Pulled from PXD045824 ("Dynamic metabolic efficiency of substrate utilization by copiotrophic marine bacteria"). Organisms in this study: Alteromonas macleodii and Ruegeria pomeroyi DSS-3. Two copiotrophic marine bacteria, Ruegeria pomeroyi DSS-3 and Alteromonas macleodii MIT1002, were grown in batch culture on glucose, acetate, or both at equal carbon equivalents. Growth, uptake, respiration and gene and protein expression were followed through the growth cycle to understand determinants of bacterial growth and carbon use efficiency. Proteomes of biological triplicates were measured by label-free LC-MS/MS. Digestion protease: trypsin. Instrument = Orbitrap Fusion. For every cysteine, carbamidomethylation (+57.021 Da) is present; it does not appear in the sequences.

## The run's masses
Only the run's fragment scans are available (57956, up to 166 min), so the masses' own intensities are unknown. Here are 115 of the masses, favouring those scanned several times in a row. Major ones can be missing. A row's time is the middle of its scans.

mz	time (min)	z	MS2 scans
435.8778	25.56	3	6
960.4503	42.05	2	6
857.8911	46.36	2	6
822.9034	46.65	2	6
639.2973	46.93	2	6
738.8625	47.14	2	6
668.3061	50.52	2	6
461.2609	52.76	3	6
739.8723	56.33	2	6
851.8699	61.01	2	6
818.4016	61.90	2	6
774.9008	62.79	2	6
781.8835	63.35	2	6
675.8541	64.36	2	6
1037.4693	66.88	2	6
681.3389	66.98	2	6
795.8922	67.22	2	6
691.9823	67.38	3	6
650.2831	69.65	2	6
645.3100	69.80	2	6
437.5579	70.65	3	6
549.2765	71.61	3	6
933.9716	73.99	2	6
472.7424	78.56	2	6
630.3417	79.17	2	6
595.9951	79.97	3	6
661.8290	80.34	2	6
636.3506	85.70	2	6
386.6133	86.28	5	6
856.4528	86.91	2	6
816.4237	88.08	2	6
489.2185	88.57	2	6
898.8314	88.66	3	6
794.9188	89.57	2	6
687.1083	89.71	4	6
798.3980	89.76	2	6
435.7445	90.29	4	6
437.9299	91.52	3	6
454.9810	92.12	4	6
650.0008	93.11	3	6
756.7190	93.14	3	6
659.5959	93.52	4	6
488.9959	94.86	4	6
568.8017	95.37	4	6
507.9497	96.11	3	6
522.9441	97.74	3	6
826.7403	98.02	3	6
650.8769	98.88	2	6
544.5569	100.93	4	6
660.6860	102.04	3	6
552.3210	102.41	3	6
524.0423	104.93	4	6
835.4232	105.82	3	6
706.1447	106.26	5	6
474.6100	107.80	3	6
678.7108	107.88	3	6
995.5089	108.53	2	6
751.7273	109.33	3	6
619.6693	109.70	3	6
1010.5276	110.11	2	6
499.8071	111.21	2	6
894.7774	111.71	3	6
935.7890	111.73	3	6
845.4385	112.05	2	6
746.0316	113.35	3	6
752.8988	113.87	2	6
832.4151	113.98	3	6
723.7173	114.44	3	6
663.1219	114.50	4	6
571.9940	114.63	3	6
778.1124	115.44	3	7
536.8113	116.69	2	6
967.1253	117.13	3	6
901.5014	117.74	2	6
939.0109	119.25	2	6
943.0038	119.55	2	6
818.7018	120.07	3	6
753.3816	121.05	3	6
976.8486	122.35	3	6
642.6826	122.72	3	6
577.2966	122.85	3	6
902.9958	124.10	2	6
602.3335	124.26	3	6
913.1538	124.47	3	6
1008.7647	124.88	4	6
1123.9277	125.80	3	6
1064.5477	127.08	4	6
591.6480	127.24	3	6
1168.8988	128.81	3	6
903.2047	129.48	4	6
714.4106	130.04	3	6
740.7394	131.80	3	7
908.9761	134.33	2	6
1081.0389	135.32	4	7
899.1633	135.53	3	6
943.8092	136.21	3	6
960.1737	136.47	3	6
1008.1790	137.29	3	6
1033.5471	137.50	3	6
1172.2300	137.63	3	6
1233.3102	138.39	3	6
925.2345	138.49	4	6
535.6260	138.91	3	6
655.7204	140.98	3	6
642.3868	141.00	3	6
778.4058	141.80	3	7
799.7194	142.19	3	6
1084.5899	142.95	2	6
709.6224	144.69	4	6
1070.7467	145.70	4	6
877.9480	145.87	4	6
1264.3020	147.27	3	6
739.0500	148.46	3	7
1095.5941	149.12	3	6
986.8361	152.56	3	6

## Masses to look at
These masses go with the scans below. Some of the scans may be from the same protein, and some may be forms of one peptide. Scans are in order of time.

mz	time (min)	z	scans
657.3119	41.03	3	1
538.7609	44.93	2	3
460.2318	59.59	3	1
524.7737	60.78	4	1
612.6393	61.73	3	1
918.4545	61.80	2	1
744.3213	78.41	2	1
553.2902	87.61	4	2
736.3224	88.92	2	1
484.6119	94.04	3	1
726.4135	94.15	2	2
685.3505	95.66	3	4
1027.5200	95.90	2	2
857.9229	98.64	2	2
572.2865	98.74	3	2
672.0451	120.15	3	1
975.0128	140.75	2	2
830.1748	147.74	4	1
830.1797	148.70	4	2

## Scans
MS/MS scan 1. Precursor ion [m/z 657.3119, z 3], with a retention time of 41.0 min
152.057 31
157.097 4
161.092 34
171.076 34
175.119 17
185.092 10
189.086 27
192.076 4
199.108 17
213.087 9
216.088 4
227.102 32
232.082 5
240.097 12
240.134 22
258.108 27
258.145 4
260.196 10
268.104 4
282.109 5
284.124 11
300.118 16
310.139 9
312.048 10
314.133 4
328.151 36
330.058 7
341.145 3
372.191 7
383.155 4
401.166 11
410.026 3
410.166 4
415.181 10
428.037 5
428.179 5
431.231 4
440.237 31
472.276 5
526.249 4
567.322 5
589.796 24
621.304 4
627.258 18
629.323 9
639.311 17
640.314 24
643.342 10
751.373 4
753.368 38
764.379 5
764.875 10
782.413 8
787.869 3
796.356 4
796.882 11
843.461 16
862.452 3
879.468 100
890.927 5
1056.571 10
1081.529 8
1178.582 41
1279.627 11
Matched peaks: 157.097 (int SP-28), 161.092 (a2), 171.076 (b2-18), 185.092 (int SP), 189.086 (b2), 199.108 (int TP), 213.087 (int DP), 227.102 (int PE), 258.108 (b3-18), 282.109 (int PSD-18), 300.118 (int PSD), 310.139 (int PET-18), 314.133 (int SPE), 328.151 (int PET), 401.166 (int TPSD), 415.181 (int TSPE), 428.179 (int DPSQ), 431.231 (y7-18^2), 440.237 (y7^2), 567.322 (y4), 589.796 (y10^2), 627.258 (int PETPSD), 640.314 (y11^2), 753.368 (y13^2), 782.413 (y6), 787.869 (y14-18^2), 796.882 (y14^2), 862.452 (y7-17), 879.468 (y7), 890.927 (y16^2), 1081.529 (y9), 1178.582 (y10), 1279.627 (y11)
Peptide: TSSTSPETPSDPSQTRYK with an M+1 precursor
Match probability: 0.99
Runners-up: none close
Protein: Uridylate kinase (pyrH, Q5LSV4)

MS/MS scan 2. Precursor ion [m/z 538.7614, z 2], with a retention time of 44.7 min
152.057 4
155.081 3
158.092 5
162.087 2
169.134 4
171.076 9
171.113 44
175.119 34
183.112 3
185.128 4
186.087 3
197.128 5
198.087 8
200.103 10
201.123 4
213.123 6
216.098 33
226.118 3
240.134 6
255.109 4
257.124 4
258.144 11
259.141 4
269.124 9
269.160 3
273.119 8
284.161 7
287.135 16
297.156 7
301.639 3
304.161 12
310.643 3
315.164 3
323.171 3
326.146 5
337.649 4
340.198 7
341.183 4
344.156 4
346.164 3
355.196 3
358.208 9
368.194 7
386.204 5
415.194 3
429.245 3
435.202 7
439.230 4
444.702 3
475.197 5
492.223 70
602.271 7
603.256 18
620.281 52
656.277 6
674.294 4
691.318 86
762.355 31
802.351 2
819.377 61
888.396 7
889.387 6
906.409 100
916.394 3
Matched peaks: 158.092 (y1-17), 171.113 (b2), 175.119 (y1), 183.112 (int LS-18), 186.087 (int QG), 198.087 (int SGA-18), 200.103 (int AQ), 201.123 (int LS), 216.098 (int SGA), 240.134 (b3-18), 257.124 (int AQG), 258.144 (b3), 287.135 (y2-17), 297.156 (b4-18), 301.639 (y5-18^2), 304.161 (y2), 310.643 (y5^2), 315.164 (b4), 337.649 (y6-17^2), 346.164 (y6^2), 358.208 (a5), 368.194 (b5-18), 386.204 (b5), 435.202 (y3), 439.230 (b6-18), 444.702 (y9-18^2), 475.197 (y4-17), 492.223 (y4), 602.271 (y5-18), 603.256 (y5-17), 620.281 (y5), 674.294 (y6-17), 691.318 (y6), 762.355 (y7), 802.351 (y8-17), 819.377 (y8), 888.396 (y9-18), 889.387 (y9-17), 906.409 (y9)
Peptide: GLSGAAQGMER
Match probability: 0.99
Runners-up: none close
Protein: Uridylate kinase (pyrH, Q5LSV4)

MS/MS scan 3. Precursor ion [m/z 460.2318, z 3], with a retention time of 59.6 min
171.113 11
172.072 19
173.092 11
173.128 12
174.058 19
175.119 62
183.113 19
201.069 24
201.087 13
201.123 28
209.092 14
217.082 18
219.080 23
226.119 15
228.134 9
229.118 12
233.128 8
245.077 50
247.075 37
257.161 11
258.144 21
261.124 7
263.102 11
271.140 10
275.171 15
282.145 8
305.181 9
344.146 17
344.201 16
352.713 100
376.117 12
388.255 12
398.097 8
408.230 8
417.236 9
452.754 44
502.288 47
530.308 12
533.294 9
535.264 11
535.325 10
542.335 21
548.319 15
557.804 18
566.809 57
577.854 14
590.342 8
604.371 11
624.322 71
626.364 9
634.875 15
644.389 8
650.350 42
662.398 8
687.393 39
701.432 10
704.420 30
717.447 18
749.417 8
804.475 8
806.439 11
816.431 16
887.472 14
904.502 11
Matched peaks: 171.113 (int VA), 173.092 (int AE-28), 175.119 (y1), 201.087 (int AE), 201.123 (int EV-28), 217.082 (int DE-28), 219.080 (a2), 229.118 (int EV), 233.128 (int PY-28), 245.077 (int DE), 247.075 (b2), 261.124 (int PY), 344.146 (int DEV), 344.201 (y5-17^2), 352.713 (y5^2), 376.117 (b3), 408.230 (y6-18^2), 417.236 (y6^2), 452.754 (y7^2), 502.288 (y8^2), 530.308 (int PYIR), 557.804 (y9-18^2), 566.809 (y9^2), 590.342 (y4-17), 624.322 (y10^2), 687.393 (y5-17), 704.420 (y5), 816.431 (y6-17), 887.472 (y7-17), 904.502 (y7)
Peptide: MDEVAEPYIRR
Match probability: 0.99
Runners-up: none close
Protein: Uridylate kinase (pyrH, Q5LSV4)

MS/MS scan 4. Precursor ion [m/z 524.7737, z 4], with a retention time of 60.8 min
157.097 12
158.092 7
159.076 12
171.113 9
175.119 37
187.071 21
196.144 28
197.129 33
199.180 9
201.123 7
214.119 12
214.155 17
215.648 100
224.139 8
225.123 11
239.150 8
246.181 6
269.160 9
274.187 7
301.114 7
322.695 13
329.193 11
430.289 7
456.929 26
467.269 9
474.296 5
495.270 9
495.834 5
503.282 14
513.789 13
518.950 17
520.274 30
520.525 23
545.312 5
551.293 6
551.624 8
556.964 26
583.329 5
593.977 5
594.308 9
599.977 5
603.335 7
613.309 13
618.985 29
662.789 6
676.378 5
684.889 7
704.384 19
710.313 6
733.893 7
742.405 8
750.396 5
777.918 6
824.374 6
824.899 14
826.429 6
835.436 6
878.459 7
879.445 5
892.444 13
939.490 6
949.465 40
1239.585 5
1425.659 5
Matched peaks: 158.092 (y1-17), 159.076 (int GE-28), 171.113 (int LG), 175.119 (y1), 187.071 (int GE), 214.155 (a2), 215.648 (y3^2), 224.139 (b2-18), 225.123 (b2-17), 301.114 (int GEN), 322.695 (y5^2), 430.289 (y3), 456.929 (y12^3), 495.270 (y13^3), 513.789 (y9^2), 518.950 (y14^3), 520.274 (precursor-18^4), 520.525 (precursor-17^4), 545.312 (y4), 556.964 (y15^3), 583.329 (y10-17^2), 599.977 (y16^3), 618.985 (y17^3), 676.378 (y12-17^2), 684.889 (y12^2), 710.313 (b7-18), 733.893 (y13-17^2), 742.405 (y13^2), 777.918 (y14^2), 824.899 (b16-18^2), 826.429 (y15-17^2)
Peptide: QLGENADSVRPGVEVDVRR
Match probability: 0.90
Runners-up: none close
Protein: Aldehyde dehydrogenase family protein (SPO3191, Q5LNL2)
Further peaks fit a co-eluting peptide: VGGMTEVEVK (2+, m/z 524.77): 157.097 (b2), 214.119 (b3), 246.181 (y2), 474.296 (y4), 603.335 (y5), 704.384 (y6), 892.444 (y8), 949.465 (y9)

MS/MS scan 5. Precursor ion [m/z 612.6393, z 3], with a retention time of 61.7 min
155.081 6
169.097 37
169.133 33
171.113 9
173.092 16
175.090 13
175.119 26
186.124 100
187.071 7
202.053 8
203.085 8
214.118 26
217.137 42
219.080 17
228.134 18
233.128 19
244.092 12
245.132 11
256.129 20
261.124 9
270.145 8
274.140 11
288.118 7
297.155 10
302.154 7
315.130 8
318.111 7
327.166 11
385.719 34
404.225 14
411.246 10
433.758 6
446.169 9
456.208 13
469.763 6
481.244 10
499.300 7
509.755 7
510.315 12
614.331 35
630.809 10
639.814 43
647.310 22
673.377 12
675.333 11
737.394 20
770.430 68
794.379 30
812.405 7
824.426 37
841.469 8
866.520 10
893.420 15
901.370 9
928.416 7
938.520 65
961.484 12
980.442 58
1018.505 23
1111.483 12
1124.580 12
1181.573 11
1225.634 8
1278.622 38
Matched peaks: 175.119 (y1), 186.124 (a2), 214.118 (b2), 256.129 (int TAT-18), 270.145 (int TAP), 274.140 (int TAT), 297.155 (b3-18), 481.244 (y9^2), 509.755 (y10^2), 630.809 (y12-18^2), 639.814 (y12^2), 675.333 (y13^2), 737.394 (y7), 824.426 (y8), 961.484 (y9), 1018.505 (y10), 1181.573 (y11), 1278.622 (y12)
Peptide: NVTATAPYGHSGAYASLR
Match probability: 0.99
Runners-up: none close
Protein: Methylamine utilization protein MauG, putative (SPO0858, Q5LV44)
Further peaks fit a co-eluting peptide: MAQDPATGEPAPYVHVR (3+, m/z 613.63): 203.085 (b2), 411.246 (y3), 446.169 (b4), 510.315 (y4), 673.377 (y5), 770.430 (y6), 841.469 (y7), 901.370 (b9), 938.520 (y8), 1124.580 (y10), 1225.634 (y11)

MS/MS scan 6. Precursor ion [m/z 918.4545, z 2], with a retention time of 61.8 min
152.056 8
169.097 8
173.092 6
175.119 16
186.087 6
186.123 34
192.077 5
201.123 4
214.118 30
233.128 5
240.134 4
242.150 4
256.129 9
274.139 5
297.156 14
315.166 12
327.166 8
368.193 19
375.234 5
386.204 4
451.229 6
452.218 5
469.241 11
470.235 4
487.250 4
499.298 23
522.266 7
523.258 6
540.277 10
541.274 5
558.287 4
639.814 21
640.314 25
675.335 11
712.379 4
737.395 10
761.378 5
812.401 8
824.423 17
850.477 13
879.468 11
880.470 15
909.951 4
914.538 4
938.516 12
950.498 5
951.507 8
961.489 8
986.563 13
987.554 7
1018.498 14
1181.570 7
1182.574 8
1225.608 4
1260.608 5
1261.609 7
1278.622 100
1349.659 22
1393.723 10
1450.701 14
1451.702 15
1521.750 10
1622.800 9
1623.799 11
The same neutral mass as scan 5, in a different charge state and at about the same time. Shared peaks include scan 5's y7, y8, y9, y10, y11, y12, y12^2 and y13^2.
Matched peaks: 169.097 (int AP), 173.092 (int TA), 175.119 (y1), 186.123 (a2), 201.123 (int VT), 214.118 (b2), 256.129 (int TAT-18), 274.139 (int TAT), 297.156 (b3-18), 315.166 (b3), 368.193 (b4-18), 375.234 (y3), 386.204 (b4), 469.241 (b5-18), 487.250 (b5), 540.277 (b6-18), 558.287 (b6), 639.814 (y12^2), 640.314 (y12^2 iso1), 675.335 (y13^2), 737.395 (y7), 761.378 (y15^2), 824.423 (y8), 909.951 (precursor-17^2), 961.489 (y9), 1018.498 (y10), 1181.570 (y11), 1182.574 (y11 iso1), 1260.608 (y12-18), 1261.609 (y12-17), 1278.622 (y12), 1349.659 (y13), 1450.701 (y14), 1451.702 (y14 iso1), 1521.750 (y15), 1622.800 (y16), 1623.799 (y16 iso1)
Peptide: NVTATAPYGHSGAYASLR
Match probability: 0.99
Runners-up: none close
Protein: Methylamine utilization protein MauG, putative (SPO0858, Q5LV44)

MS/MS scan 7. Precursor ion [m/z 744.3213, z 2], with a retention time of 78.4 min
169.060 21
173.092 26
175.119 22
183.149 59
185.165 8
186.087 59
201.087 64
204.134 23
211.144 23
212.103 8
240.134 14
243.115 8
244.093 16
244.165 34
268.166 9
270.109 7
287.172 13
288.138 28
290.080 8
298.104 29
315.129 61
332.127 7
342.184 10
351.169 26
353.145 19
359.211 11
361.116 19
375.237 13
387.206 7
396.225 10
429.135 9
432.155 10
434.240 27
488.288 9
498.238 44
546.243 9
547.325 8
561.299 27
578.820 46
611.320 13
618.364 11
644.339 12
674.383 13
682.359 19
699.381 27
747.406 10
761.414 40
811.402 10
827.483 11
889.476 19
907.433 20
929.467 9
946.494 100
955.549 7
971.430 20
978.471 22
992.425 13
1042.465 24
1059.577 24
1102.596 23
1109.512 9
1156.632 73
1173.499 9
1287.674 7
Matched peaks: 169.060 (b2-17), 186.087 (b2), 204.134 (y2), 287.172 (y3-64), 298.104 (b3-17), 315.129 (b3), 351.169 (y3), 361.116 (int ACE), 432.155 (int ACEA), 434.240 (y4-64), 498.238 (y4), 547.325 (y5-64), 611.320 (y5), 618.364 (y6-64), 682.359 (y6), 747.406 (y7-64), 811.402 (y7), 907.433 (y8-64), 971.430 (y8), 978.471 (y9-64), 1042.465 (y9), 1109.512 (y10-64), 1173.499 (y10)
Peptide: ANEMACEAIFM(+15.99)GK
Match probability: 0.99
Runners-up: none close
Protein: Uridylate kinase (pyrH, Q5LSV4)
Further peaks fit a co-eluting peptide: AEMPIGQSIGETVR (2+, m/z 744.38): 175.119 (y1), 201.087 (b2), 332.127 (b3), 375.237 (y3), 561.299 (y5), 674.383 (y6), 761.414 (y7), 889.476 (y8), 946.494 (y9), 1059.577 (y10), 1156.632 (y11), 1287.674 (y12)

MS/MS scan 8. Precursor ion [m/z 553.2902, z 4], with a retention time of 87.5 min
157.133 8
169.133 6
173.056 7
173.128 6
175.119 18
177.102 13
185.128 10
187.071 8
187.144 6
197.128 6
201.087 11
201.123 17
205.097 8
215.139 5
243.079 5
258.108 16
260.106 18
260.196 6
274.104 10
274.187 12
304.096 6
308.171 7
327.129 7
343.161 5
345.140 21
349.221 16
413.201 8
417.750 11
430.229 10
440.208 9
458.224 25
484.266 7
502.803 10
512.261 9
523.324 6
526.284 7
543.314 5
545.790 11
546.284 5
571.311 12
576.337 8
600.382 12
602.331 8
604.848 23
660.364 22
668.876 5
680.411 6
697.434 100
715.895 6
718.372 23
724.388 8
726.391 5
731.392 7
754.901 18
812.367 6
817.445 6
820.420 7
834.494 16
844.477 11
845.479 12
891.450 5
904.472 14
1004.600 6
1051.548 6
Matched peaks: 157.133 (int AL-28), 173.056 (int GD), 173.128 (a2), 175.119 (y1), 177.102 (int GF-28), 185.128 (int AL), 187.071 (int GE), 201.087 (int EA), 201.123 (b2), 205.097 (int GF), 258.108 (int GEA), 274.104 (int SGE), 304.096 (int MGD), 308.171 (int GLH), 345.140 (int SGEA), 349.221 (y6^2), 417.750 (y7^2), 430.229 (a5), 458.224 (b5), 502.803 (y9^2), 523.324 (int PPTVK), 543.314 (a6), 571.311 (b6), 576.337 (y10^2), 600.382 (y5), 604.848 (y11^2), 660.364 (y12-17^2), 668.876 (y12^2), 680.411 (y6-17), 697.434 (y6), 726.391 (y13^2), 754.901 (y14^2), 820.420 (y15^2), 834.494 (y7), 1004.600 (y9)
Peptide: ISGEALMGDQGFGLHPPTVKR
Match probability: 0.99
Runners-up: none close
Protein: Uridylate kinase (pyrH, Q5LSV4)

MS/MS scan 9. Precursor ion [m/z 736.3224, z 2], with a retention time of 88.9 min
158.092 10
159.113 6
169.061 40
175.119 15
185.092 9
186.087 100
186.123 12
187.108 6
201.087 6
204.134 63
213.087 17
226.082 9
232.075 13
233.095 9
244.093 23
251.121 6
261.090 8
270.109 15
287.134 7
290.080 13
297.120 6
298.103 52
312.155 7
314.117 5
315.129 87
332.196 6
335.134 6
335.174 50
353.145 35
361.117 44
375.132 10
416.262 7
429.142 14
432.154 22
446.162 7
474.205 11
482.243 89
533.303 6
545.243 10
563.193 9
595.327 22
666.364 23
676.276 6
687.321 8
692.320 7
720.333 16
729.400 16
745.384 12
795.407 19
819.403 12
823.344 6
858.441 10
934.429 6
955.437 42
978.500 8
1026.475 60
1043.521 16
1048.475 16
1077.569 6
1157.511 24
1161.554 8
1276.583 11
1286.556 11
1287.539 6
Against scan 7, the neutral mass is about 16.00 Da lighter. The peaks in common include scan 7's b2, b3 and y2. Moved by the same mass: that scan's y3 to 335.174, y4 to 482.243, y5 to 595.327, y6 to 666.364, y7 to 795.407.
Matched peaks: 158.092 (a2), 169.061 (b2-17), 186.087 (b2), 186.123 (y2-18), 187.108 (y2-17), 201.087 (int EA), 204.134 (y2), 226.082 (int NE-18), 232.075 (int AC), 233.095 (int EM-28), 244.093 (int NE), 261.090 (int EM), 287.134 (a3), 290.080 (int CE), 297.120 (b3-18), 298.103 (b3-17), 315.129 (b3), 332.196 (int AIF), 335.174 (y3), 361.117 (int ACE), 375.132 (int NEM), 429.142 (b4-17), 432.154 (int ACEA), 474.205 (int CEAI), 482.243 (y4), 595.327 (y5), 666.364 (y6), 795.407 (y7), 955.437 (y8), 1026.475 (y9), 1157.511 (y10), 1286.556 (y11)
Peptide: ANEMACEAIFMGK
Match probability: 0.99
Runners-up: none close
Protein: Uridylate kinase (pyrH, Q5LSV4)
Further peaks fit a co-eluting peptide: VPDINDVGLMEDR (2+, m/z 736.86): 175.119 (y1), 312.155 (b3), 720.333 (y6), 819.403 (y7), 934.429 (y8), 1048.475 (y9), 1161.554 (y10), 1276.583 (y11)

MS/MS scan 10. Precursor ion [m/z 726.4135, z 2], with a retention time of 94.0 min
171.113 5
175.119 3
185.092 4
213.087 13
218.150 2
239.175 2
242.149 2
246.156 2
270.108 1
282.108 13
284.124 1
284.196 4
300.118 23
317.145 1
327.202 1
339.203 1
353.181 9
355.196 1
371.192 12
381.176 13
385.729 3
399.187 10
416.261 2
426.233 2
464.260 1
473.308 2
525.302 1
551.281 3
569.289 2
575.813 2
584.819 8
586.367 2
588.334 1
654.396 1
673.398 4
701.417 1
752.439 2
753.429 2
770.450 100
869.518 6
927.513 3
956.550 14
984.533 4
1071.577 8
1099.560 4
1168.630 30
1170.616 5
Matched peaks: 171.113 (b2), 175.119 (y1), 185.092 (int PS), 213.087 (int PD), 242.149 (int GLA), 246.156 (y2), 282.108 (int PDS-18), 284.196 (b3), 300.118 (int PDS), 355.196 (int PSGL), 371.192 (int SVPS), 385.729 (y8^2), 399.187 (int PDSV), 416.261 (y4), 426.233 (int PSGLA), 525.302 (int PSGLAV), 575.813 (y12-18^2), 584.819 (y12^2), 586.367 (y6), 673.398 (y7), 752.439 (y8-18), 753.429 (y8-17), 770.450 (y8), 869.518 (y9), 956.550 (y10), 1071.577 (y11), 1168.630 (y12)
Peptide: LGIPDSVPSGLAVAR
Match probability: 0.99
Runners-up: none close
Protein: Methylamine utilization protein MauG, putative (SPO0858, Q5LV44)
Further peaks fit a co-eluting peptide: LGLADGPELDAAIAK (2+, m/z 727.40): 218.150 (y2), 473.308 (y5), 588.334 (y6), 701.417 (y7), 927.513 (y9), 984.533 (y10), 1099.560 (y11)

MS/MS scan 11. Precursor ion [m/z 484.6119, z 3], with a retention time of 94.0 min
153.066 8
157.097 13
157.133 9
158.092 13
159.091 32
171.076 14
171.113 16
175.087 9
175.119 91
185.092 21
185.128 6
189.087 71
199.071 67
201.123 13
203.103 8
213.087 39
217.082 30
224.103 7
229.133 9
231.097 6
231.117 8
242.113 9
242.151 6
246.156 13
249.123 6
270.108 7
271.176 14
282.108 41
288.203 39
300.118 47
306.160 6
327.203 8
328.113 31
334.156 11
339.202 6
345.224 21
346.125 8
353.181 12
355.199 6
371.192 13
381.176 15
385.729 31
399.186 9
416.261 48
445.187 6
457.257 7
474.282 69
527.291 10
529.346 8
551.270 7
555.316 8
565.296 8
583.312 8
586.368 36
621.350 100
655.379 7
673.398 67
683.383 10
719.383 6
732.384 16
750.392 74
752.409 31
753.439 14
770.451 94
The same neutral mass as scan 10, at another charge and at about the same time. The peaks in common include that scan's b2, y1, y2, y4, y6, y7, y8 and y8^2.
Matched peaks: 158.092 (y1-17), 171.113 (b2), 175.119 (y1), 224.103 (int PSG-18), 242.113 (int PSG), 242.151 (int GLA), 246.156 (y2), 282.108 (int PDS-18), 300.118 (int PDS), 345.224 (y3), 355.199 (int PSGL), 371.192 (int SVPS), 385.729 (y8^2), 399.186 (int PDSV), 416.261 (y4), 527.291 (y11-18^2), 529.346 (y5), 555.316 (a6), 565.296 (b6-18), 583.312 (b6), 586.368 (y6), 673.398 (y7), 770.451 (y8)
Peptide: LGIPDSVPSGLAVAR
Match probability: 0.99
Runners-up: none close
Protein: Methylamine utilization protein MauG, putative (SPO0858, Q5LV44)
Further peaks fit a co-eluting peptide: DTEFWLR (2+, m/z 483.74): 217.082 (b2), 288.203 (y2), 346.125 (b3), 474.282 (y3), 621.350 (y4), 750.392 (y5)

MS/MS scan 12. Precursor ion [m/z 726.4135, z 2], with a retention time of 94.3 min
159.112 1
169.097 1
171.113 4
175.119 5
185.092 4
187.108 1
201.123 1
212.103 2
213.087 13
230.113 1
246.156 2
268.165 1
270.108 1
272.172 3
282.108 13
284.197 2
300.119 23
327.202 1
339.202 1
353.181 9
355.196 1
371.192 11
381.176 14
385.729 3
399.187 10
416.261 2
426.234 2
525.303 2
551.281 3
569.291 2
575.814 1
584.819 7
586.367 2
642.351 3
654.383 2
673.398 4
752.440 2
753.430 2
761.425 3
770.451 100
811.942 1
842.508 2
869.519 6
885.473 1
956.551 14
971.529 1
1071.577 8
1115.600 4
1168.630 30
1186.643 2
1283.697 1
Same precursor as scan 10 and at about the same time. Recurring here: that scan's y7, y8, y8^2, y9, y10, y11, y12 and y12^2.
Matched peaks: 159.112 (int SV-28), 169.097 (int SV-18), 171.113 (b2), 175.119 (y1), 185.092 (int PS), 187.108 (int SV), 213.087 (int PD), 246.156 (y2), 282.108 (int PDS-18), 284.197 (b3), 300.119 (int PDS), 355.196 (int PSGL), 371.192 (int SVPS), 385.729 (y8^2), 399.187 (int PDSV), 416.261 (y4), 426.234 (int PSGLA), 525.303 (int PSGLAV), 575.814 (y12-18^2), 584.819 (y12^2), 586.367 (y6), 673.398 (y7), 752.440 (y8-18), 753.430 (y8-17), 761.425 (b8-18), 770.451 (y8), 869.519 (y9), 956.551 (y10), 1071.577 (y11), 1168.630 (y12)
Peptide: LGIPDSVPSGLAVAR
Match probability: 0.99
Runners-up: none close
Protein: Methylamine utilization protein MauG, putative (SPO0858, Q5LV44)
Further peaks fit a co-eluting peptide: AVPAGSEGALIAELR (2+, m/z 727.40): 268.165 (b3), 339.202 (b4), 842.508 (y8), 1115.600 (y11), 1186.643 (y12), 1283.697 (y13)

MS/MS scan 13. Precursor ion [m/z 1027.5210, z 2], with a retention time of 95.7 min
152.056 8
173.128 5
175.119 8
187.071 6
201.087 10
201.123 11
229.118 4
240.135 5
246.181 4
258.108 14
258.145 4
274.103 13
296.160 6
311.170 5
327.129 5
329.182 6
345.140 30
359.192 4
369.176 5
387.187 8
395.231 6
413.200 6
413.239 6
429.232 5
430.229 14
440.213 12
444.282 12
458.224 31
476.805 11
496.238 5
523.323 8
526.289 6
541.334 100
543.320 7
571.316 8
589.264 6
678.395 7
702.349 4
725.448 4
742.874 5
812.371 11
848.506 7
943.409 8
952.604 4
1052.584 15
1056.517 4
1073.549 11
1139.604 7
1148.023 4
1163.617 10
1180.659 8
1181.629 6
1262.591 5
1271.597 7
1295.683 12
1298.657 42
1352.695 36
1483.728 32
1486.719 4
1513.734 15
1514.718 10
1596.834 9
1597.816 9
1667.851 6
Compared with scan 8, the neutral mass is about 156.10 Da lighter. Recurring here: scan 8's b2, b5 and b6. Moved by the same mass: scan 8's y5 to 444.282 (y4 here), y6 to 541.334 (y5 here), y7 to 678.395 (y6 here), y9 to 848.506 (y8 here).
Matched peaks: 173.128 (a2), 187.071 (int GE), 201.087 (int EA), 201.123 (b2), 240.135 (b3-18), 246.181 (y2), 258.108 (int GEA), 258.145 (b3), 274.103 (int SGE), 296.160 (int PPT), 345.140 (int SGEA), 359.192 (a4), 369.176 (b4-18), 387.187 (b4), 395.231 (int PPTV), 430.229 (a5), 440.213 (b5-18), 444.282 (y4), 458.224 (b5), 523.323 (y5-18), 541.334 (y5), 571.316 (b6), 678.395 (y6), 702.349 (b7), 848.506 (y8), 1052.584 (y10), 1163.617 (y11-17), 1180.659 (y11), 1295.683 (y12), 1352.695 (y13), 1483.728 (y14), 1513.734 (b15), 1596.834 (y15), 1667.851 (y16)
Peptide: ISGEALMGDQGFGLHPPTVK
Match probability: 0.99
Runners-up: none close
Protein: Uridylate kinase (pyrH, Q5LSV4)

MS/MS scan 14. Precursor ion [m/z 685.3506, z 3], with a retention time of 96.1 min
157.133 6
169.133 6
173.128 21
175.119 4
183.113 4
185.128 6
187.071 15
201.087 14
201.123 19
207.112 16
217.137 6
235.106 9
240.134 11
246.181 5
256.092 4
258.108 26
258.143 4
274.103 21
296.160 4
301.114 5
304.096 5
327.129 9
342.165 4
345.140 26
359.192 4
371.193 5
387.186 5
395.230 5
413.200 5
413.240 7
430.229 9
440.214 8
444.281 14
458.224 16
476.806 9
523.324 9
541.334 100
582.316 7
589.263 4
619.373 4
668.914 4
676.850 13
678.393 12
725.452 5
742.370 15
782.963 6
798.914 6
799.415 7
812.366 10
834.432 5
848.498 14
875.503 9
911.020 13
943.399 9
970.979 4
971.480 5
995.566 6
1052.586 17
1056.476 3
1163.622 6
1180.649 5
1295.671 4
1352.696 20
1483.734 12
Same neutral mass as scan 13, at another charge and at about the same time. Recurring here: that scan's y5, y6, y8, y10, y11, y12, y13 and y14.
Matched peaks: 157.133 (int AL-28), 173.128 (a2), 183.113 (b2-18), 185.128 (int AL), 187.071 (int GE), 201.087 (int EA), 201.123 (b2), 240.134 (b3-18), 246.181 (y2), 256.092 (int SGE-18), 258.108 (int GEA), 258.143 (b3), 274.103 (int SGE), 296.160 (int PPT), 301.114 (int GDQ), 304.096 (int MGD), 345.140 (int SGEA), 359.192 (a4), 371.193 (int GEAL), 387.186 (b4), 395.230 (int PPTV), 430.229 (a5), 440.214 (b5-18), 444.281 (y4), 458.224 (b5), 523.324 (y5-18), 541.334 (y5), 582.316 (y11-17^2), 676.850 (y13^2), 678.393 (y6), 742.370 (y14^2), 798.914 (y15^2), 799.415 (y15^2 iso1), 834.432 (y16^2), 848.498 (y8), 970.979 (y19^2), 971.480 (y19^2 iso1), 995.566 (y9), 1052.586 (y10), 1163.622 (y11-17), 1180.649 (y11), 1295.671 (y12), 1352.696 (y13), 1483.734 (y14)
Peptide: ISGEALMGDQGFGLHPPTVK
Match probability: 0.99
Runners-up: none close
Protein: Uridylate kinase (pyrH, Q5LSV4)

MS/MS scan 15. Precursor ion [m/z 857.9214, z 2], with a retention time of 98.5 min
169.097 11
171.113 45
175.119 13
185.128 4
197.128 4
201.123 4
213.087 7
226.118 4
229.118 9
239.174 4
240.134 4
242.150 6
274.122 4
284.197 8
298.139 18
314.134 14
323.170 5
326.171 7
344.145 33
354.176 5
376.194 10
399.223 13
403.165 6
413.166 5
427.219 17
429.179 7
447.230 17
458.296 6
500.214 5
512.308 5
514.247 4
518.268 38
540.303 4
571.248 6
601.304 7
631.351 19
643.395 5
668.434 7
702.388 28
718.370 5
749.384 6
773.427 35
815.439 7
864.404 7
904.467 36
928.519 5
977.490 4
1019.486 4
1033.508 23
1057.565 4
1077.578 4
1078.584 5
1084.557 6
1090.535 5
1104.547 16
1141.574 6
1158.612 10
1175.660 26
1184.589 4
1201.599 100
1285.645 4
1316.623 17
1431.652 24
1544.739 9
Matched peaks: 169.097 (int PA), 171.113 (b2), 175.119 (y1), 185.128 (int AI), 201.123 (int LD-28), 213.087 (int DP), 229.118 (int LD), 274.122 (int MAA), 284.197 (b3), 298.139 (int PAE), 344.145 (int LDD), 376.194 (y3), 399.223 (b4), 403.165 (int AEMA), 413.166 (int DPAE), 429.179 (int PAEM), 447.230 (y4), 500.214 (int PAEMA), 514.247 (b5), 518.268 (y5), 601.304 (y12^2), 631.351 (y6), 702.388 (y7), 773.427 (y8), 904.467 (y9), 1033.508 (y10), 1104.547 (y11), 1201.599 (y12), 1316.623 (y13), 1431.652 (y14), 1544.739 (y15)
Peptide: AVLDDPAEMAAIAASNR
Match probability: 0.99
Runners-up: none close
Protein: Methylamine utilization protein MauG, putative (SPO0858, Q5LV44)

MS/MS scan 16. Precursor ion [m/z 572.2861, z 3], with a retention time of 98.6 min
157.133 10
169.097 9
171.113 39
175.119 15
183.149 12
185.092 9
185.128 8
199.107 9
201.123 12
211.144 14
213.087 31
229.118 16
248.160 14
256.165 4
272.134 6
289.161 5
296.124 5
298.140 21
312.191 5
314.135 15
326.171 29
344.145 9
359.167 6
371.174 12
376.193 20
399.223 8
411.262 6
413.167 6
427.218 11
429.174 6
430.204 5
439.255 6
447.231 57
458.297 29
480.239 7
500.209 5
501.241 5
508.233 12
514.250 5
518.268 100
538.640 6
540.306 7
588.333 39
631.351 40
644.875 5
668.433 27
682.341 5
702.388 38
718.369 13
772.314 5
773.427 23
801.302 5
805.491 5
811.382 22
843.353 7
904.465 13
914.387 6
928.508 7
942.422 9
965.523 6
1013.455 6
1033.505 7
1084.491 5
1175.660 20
The same neutral mass as scan 15, at another charge and at about the same time. The peaks in common include scan 15's y3, y4, y5, y6, y7, y8, y9 and y10.
Matched peaks: 157.133 (int AI-28), 169.097 (int PA), 171.113 (b2), 175.119 (y1), 185.092 (int DP-28), 185.128 (int AI), 201.123 (int LD-28), 213.087 (int DP), 229.118 (int LD), 256.165 (int AAI), 272.134 (y2-17), 289.161 (y2), 298.140 (int PAE), 344.145 (int LDD), 359.167 (y3-17), 376.193 (y3), 399.223 (b4), 413.167 (int DPAE), 430.204 (y4-17), 447.231 (y4), 501.241 (y5-17), 514.250 (b5), 518.268 (y5), 631.351 (y6), 682.341 (b7), 702.388 (y7), 773.427 (y8), 811.382 (b8), 904.465 (y9), 942.422 (b9), 1013.455 (b10), 1033.505 (y10), 1084.491 (b11)
Peptide: AVLDDPAEMAAIAASNR
Match probability: 0.99
Runners-up: none close
Protein: Methylamine utilization protein MauG, putative (SPO0858, Q5LV44)
Further peaks fit a co-eluting peptide: TPDLIPLCHPLPLTK (3+, m/z 572.32): 199.107 (b2), 248.160 (y2), 314.135 (b3), 427.218 (b4), 458.297 (y4), 540.306 (b5), 668.433 (y6), 805.491 (y7), 965.523 (y8), 1175.660 (y10)

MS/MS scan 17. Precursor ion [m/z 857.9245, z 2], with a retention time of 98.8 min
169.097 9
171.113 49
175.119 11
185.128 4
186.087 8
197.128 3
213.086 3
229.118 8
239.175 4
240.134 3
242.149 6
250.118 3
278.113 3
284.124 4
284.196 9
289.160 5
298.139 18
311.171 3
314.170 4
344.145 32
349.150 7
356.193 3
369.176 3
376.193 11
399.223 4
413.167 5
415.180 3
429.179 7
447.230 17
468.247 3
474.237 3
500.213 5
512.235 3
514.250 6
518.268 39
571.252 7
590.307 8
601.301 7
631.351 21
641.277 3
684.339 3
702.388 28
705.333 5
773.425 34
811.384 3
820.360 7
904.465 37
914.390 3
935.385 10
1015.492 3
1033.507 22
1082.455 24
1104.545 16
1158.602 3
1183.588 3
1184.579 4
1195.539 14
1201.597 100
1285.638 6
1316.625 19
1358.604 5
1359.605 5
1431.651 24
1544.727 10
Same neutral mass as scan 16, at another charge and at about the same time. Shared peaks include scan 16's y3, y4, y5, y6, y7, y8, y9 and y10.
Matched peaks: 169.097 (int PA), 171.113 (b2), 175.119 (y1), 185.128 (int AI), 213.086 (int DP), 229.118 (int LD), 284.124 (int DPA), 284.196 (b3), 289.160 (y2), 298.139 (int PAE), 344.145 (int LDD), 376.193 (y3), 399.223 (b4), 413.167 (int DPAE), 429.179 (int PAEM), 447.230 (y4), 500.213 (int PAEMA), 514.250 (b5), 518.268 (y5), 571.252 (int PAEMAA), 601.301 (y12^2), 631.351 (y6), 702.388 (y7), 773.425 (y8), 811.384 (b8), 904.465 (y9), 1015.492 (y10-18), 1033.507 (y10), 1104.545 (y11), 1183.588 (y12-18), 1184.579 (y12-17), 1201.597 (y12), 1316.625 (y13), 1431.651 (y14), 1544.727 (y15)
Peptide: AVLDDPAEMAAIAASNR
Match probability: 0.99
Runners-up: none close
Protein: Methylamine utilization protein MauG, putative (SPO0858, Q5LV44)
Further peaks fit a co-eluting peptide: AVANYLFDDDNAMVR (2+, m/z 857.40): 242.149 (b3), 356.193 (b4), 590.307 (y5), 705.333 (y6), 820.360 (y7), 935.385 (y8), 1082.455 (y9), 1195.539 (y10), 1358.604 (y11)

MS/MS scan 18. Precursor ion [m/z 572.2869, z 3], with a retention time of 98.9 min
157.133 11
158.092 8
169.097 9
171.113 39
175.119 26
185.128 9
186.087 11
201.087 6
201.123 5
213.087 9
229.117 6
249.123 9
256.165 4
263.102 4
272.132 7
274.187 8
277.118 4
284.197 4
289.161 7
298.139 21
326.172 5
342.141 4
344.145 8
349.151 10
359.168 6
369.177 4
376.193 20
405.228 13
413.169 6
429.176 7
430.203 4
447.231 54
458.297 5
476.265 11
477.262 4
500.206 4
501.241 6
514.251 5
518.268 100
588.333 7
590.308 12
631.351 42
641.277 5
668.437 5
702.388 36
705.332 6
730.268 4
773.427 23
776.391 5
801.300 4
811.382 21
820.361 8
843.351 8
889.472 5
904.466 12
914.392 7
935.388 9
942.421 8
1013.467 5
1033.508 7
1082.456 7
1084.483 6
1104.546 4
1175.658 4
Same precursor as scan 16 and at about the same time. Recurring here: that scan's y3, y4, y5, y6, y7, y8, y9 and y10.
Matched peaks: 157.133 (int AI-28), 158.092 (y1-17), 169.097 (int PA), 171.113 (b2), 175.119 (y1), 185.128 (int AI), 201.087 (int AE), 201.123 (int LD-28), 213.087 (int DP), 229.117 (int LD), 256.165 (int AAI), 272.132 (y2-17), 284.197 (b3), 289.161 (y2), 298.139 (int PAE), 344.145 (int LDD), 359.168 (y3-17), 376.193 (y3), 413.169 (int DPAE), 430.203 (y4-17), 447.231 (y4), 501.241 (y5-17), 514.251 (b5), 518.268 (y5), 631.351 (y6), 702.388 (y7), 773.427 (y8), 811.382 (b8), 904.466 (y9), 942.421 (b9), 1013.467 (b10), 1033.508 (y10), 1104.546 (y11)
Peptide: AVLDDPAEMAAIAASNR
Match probability: 0.99
Runners-up: none close
Protein: Methylamine utilization protein MauG, putative (SPO0858, Q5LV44)

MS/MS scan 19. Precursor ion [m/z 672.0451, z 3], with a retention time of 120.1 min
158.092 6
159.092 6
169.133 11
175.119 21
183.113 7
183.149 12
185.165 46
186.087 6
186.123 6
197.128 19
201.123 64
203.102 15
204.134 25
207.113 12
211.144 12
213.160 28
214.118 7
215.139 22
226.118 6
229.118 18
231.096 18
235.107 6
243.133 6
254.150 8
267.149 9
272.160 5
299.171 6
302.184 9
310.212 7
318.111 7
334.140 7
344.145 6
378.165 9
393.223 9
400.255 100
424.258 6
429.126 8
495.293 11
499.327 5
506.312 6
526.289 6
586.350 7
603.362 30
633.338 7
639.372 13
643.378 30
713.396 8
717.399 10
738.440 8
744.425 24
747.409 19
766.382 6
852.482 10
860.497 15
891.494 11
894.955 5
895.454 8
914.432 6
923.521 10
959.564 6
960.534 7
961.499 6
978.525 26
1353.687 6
Matched peaks: 158.092 (int NA-28), 169.133 (int VP-28), 183.113 (int IS-18), 183.149 (int PL-28), 185.165 (a2), 186.087 (int NA), 186.123 (y2-18), 197.128 (int VP), 201.123 (int IS), 204.134 (y2), 207.113 (int SF-28), 211.144 (int PL), 213.160 (b2), 214.118 (int VN), 229.118 (int VE), 235.107 (int SF), 254.150 (int PVG), 272.160 (int AIS), 299.171 (int NAI), 310.212 (int PLV), 400.255 (y4), 424.258 (int PLVN), 495.293 (int PLVNA), 499.327 (y5), 526.289 (b5), 639.372 (b6), 643.378 (y7), 738.440 (b7), 744.425 (y8), 852.482 (b8), 891.494 (y9), 923.521 (b9), 961.499 (y10-17), 978.525 (y10)
Peptide: LVESPLVNAISFTGSVPVGK
Match probability: 0.99
Runners-up: none close
Protein: Aldehyde dehydrogenase family protein (SPO3191, Q5LNL2)

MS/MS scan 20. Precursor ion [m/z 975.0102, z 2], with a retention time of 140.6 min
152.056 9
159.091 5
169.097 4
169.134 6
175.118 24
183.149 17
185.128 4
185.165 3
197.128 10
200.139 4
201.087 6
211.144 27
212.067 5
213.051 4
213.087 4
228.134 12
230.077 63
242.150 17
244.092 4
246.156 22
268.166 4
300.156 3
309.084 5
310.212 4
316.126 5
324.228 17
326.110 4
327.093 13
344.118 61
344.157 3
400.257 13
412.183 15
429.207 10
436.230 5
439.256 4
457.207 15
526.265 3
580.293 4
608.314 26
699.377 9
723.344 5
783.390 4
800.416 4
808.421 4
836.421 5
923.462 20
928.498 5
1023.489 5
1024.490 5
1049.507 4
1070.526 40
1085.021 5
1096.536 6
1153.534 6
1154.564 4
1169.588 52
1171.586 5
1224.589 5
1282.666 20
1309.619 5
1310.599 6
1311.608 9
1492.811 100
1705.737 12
Matched peaks: 175.118 (y1), 183.149 (int LP-28), 200.139 (int NL-28), 211.144 (int LP), 212.067 (b2-18), 213.051 (b2-17), 228.134 (int NL), 230.077 (b2), 316.126 (a3), 324.228 (int LPL), 326.110 (b3-18), 327.093 (b3-17), 344.118 (b3), 429.207 (a4), 436.230 (y4), 457.207 (b4), 608.314 (y6), 723.344 (y7), 836.421 (y8), 923.462 (y9), 1070.526 (y10), 1169.588 (y11), 1282.666 (y12), 1492.811 (y14)
Peptide: DNNLPLIVFSLDTAGGFR
Match probability: 0.99
Runners-up: none close
Protein: Uridylate kinase (pyrH, Q5LSV4)

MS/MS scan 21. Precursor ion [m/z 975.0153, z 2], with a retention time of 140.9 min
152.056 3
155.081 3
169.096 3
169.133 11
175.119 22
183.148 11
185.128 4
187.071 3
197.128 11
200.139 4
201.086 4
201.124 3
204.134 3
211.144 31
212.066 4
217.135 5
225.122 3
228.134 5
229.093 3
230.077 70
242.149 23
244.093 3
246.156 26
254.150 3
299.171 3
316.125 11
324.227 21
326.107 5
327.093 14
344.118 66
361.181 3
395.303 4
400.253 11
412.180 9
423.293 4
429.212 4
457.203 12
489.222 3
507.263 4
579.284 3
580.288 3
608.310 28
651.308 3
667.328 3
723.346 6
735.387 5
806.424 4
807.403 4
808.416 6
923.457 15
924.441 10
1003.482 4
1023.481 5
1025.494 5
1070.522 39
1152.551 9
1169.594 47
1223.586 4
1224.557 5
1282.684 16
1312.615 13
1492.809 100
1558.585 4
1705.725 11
Same precursor as scan 20 and at about the same time. The peaks in common include that scan's y1, y6, y7, y9, y10, y11, y12 and y14.
Matched peaks: 175.119 (y1), 183.148 (int LP-28), 200.139 (int NL-28), 201.124 (int SL), 211.144 (int LP), 212.066 (b2-18), 228.134 (int NL), 229.093 (int NN), 230.077 (b2), 316.125 (a3), 324.227 (int LPL), 326.107 (b3-18), 327.093 (b3-17), 344.118 (b3), 423.293 (int PLIV), 457.203 (b4), 507.263 (y5), 608.310 (y6), 723.346 (y7), 923.457 (y9), 1070.522 (y10), 1152.551 (y11-17), 1169.594 (y11), 1282.684 (y12), 1492.809 (y14)
Peptide: DNNLPLIVFSLDTAGGFR
Match probability: 0.90
Runners-up: none close
Protein: Uridylate kinase (pyrH, Q5LSV4)

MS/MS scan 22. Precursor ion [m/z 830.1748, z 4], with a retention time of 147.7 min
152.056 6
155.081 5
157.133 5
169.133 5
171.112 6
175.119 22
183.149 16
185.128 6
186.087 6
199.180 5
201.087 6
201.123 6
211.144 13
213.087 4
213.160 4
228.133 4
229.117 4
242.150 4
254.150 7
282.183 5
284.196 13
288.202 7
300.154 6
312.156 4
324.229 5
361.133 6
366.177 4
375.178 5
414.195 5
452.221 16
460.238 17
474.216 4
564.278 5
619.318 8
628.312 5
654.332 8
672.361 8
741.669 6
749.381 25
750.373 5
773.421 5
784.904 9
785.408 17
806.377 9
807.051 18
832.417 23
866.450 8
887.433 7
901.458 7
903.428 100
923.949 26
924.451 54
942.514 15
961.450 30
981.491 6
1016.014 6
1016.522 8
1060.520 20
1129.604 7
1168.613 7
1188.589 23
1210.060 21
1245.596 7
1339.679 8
Matched peaks: 171.112 (b2), 175.119 (y1), 300.154 (int DIA), 312.156 (int DPV), 324.229 (int LLP), 366.177 (y7-18^2), 375.178 (y7^2), 452.221 (y9^2), 619.318 (b12-18^2), 749.381 (b14^2), 784.904 (b15^2), 785.408 (y16-17^2), 806.377 (y8), 866.450 (b16^2), 901.458 (b8), 903.428 (y9), 923.949 (b17^2), 924.451 (b17^2 iso1), 1016.014 (b19^2), 1016.522 (y10), 1129.604 (y11), 1168.613 (b11)
Peptide: AVVEHHLDPVASLEAYDIASALLPGPGFASDR
Match probability: 0.90
Runners-up: none close
Protein: Methylamine utilization protein MauG, putative (SPO0858, Q5LV44)

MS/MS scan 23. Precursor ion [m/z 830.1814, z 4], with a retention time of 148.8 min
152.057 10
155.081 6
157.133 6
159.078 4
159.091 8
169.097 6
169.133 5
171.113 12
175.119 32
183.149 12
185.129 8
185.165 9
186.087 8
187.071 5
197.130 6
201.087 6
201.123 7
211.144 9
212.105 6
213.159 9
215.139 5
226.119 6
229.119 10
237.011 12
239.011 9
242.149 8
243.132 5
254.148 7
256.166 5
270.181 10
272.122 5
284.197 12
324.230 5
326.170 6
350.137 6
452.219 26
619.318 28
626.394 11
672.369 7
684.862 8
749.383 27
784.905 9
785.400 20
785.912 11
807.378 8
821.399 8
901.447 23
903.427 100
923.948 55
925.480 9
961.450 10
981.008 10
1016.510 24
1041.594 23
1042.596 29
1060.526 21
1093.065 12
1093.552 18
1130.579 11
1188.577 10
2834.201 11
Same precursor as scan 22. Shared peaks include that scan's b8, b14^2, b15^2, b17^2, y1, y9, y9^2 and y10.
Matched peaks: 155.081 (int PG), 157.133 (int IA-28), 171.113 (b2), 175.119 (y1), 183.149 (int LP-28), 185.129 (int IA), 201.087 (int EA), 201.123 (int SL), 211.144 (int LP), 215.139 (int LE-28), 229.119 (int VE), 243.132 (int LE), 270.181 (b3), 326.170 (int LDP), 452.219 (y9^2), 619.318 (b12-18^2), 684.862 (b13^2), 749.383 (b14^2), 784.905 (b15^2), 785.400 (y16-17^2), 901.447 (b8), 903.427 (y9), 923.948 (b17^2), 1016.510 (y10)
Peptide: AVVEHHLDPVASLEAYDIASALLPGPGFASDR
Match probability: 0.90
Runners-up: none close
Protein: Methylamine utilization protein MauG, putative (SPO0858, Q5LV44)

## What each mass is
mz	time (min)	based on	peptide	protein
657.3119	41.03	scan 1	TSSTSPETPSDPSQTRYK with an M+1 precursor	pyrH
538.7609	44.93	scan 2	GLSGAAQGMER	pyrH
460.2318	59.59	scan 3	MDEVAEPYIRR	pyrH
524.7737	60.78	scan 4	QLGENADSVRPGVEVDVRR	Aldehyde dehydrogenase family protein (Q5LNL2)
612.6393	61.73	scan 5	NVTATAPYGHSGAYASLR	Methylamine utilization protein MauG, putative (Q5LV44)
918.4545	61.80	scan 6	NVTATAPYGHSGAYASLR	Methylamine utilization protein MauG, putative (Q5LV44)
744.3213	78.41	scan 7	ANEMACEAIFM(+15.99)GK	pyrH
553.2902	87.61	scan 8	ISGEALMGDQGFGLHPPTVKR	pyrH
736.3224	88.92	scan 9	ANEMACEAIFMGK	pyrH
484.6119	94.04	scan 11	LGIPDSVPSGLAVAR	Methylamine utilization protein MauG, putative (Q5LV44)
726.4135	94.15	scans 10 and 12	LGIPDSVPSGLAVAR	Methylamine utilization protein MauG, putative (Q5LV44)
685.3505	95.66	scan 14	ISGEALMGDQGFGLHPPTVK	pyrH
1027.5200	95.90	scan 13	ISGEALMGDQGFGLHPPTVK	pyrH
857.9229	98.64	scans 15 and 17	AVLDDPAEMAAIAASNR	Methylamine utilization protein MauG, putative (Q5LV44)
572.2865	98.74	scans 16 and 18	AVLDDPAEMAAIAASNR	Methylamine utilization protein MauG, putative (Q5LV44)
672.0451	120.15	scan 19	LVESPLVNAISFTGSVPVGK	Aldehyde dehydrogenase family protein (Q5LNL2)
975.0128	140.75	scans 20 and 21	DNNLPLIVFSLDTAGGFR	pyrH
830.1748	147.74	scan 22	AVVEHHLDPVASLEAYDIASALLPGPGFASDR	Methylamine utilization protein MauG, putative (Q5LV44)
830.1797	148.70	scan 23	AVVEHHLDPVASLEAYDIASALLPGPGFASDR	Methylamine utilization protein MauG, putative (Q5LV44)

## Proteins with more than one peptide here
- Scans 1, 2, 3, 7, 8, 9, 13, 14, 20 and 21: 7 peptides of Uridylate kinase (pyrH, Q5LSV4). These scans cover residues 2-19, 25-45, 72-82, 119-129, 162-174 and 220-237 of its 251 residues.
- Scans 4 and 19: 2 peptides of Aldehyde dehydrogenase family protein (SPO3191, Q5LNL2). These scans cover residues 119-137 and 213-232 of its 483 residues.
- Scans 5, 6, 10, 11, 12, 15, 16, 17, 18, 22 and 23: 4 peptides of Methylamine utilization protein MauG, putative (SPO0858, Q5LV44). These scans cover residues 321-387 and 418-432 of its 432 residues.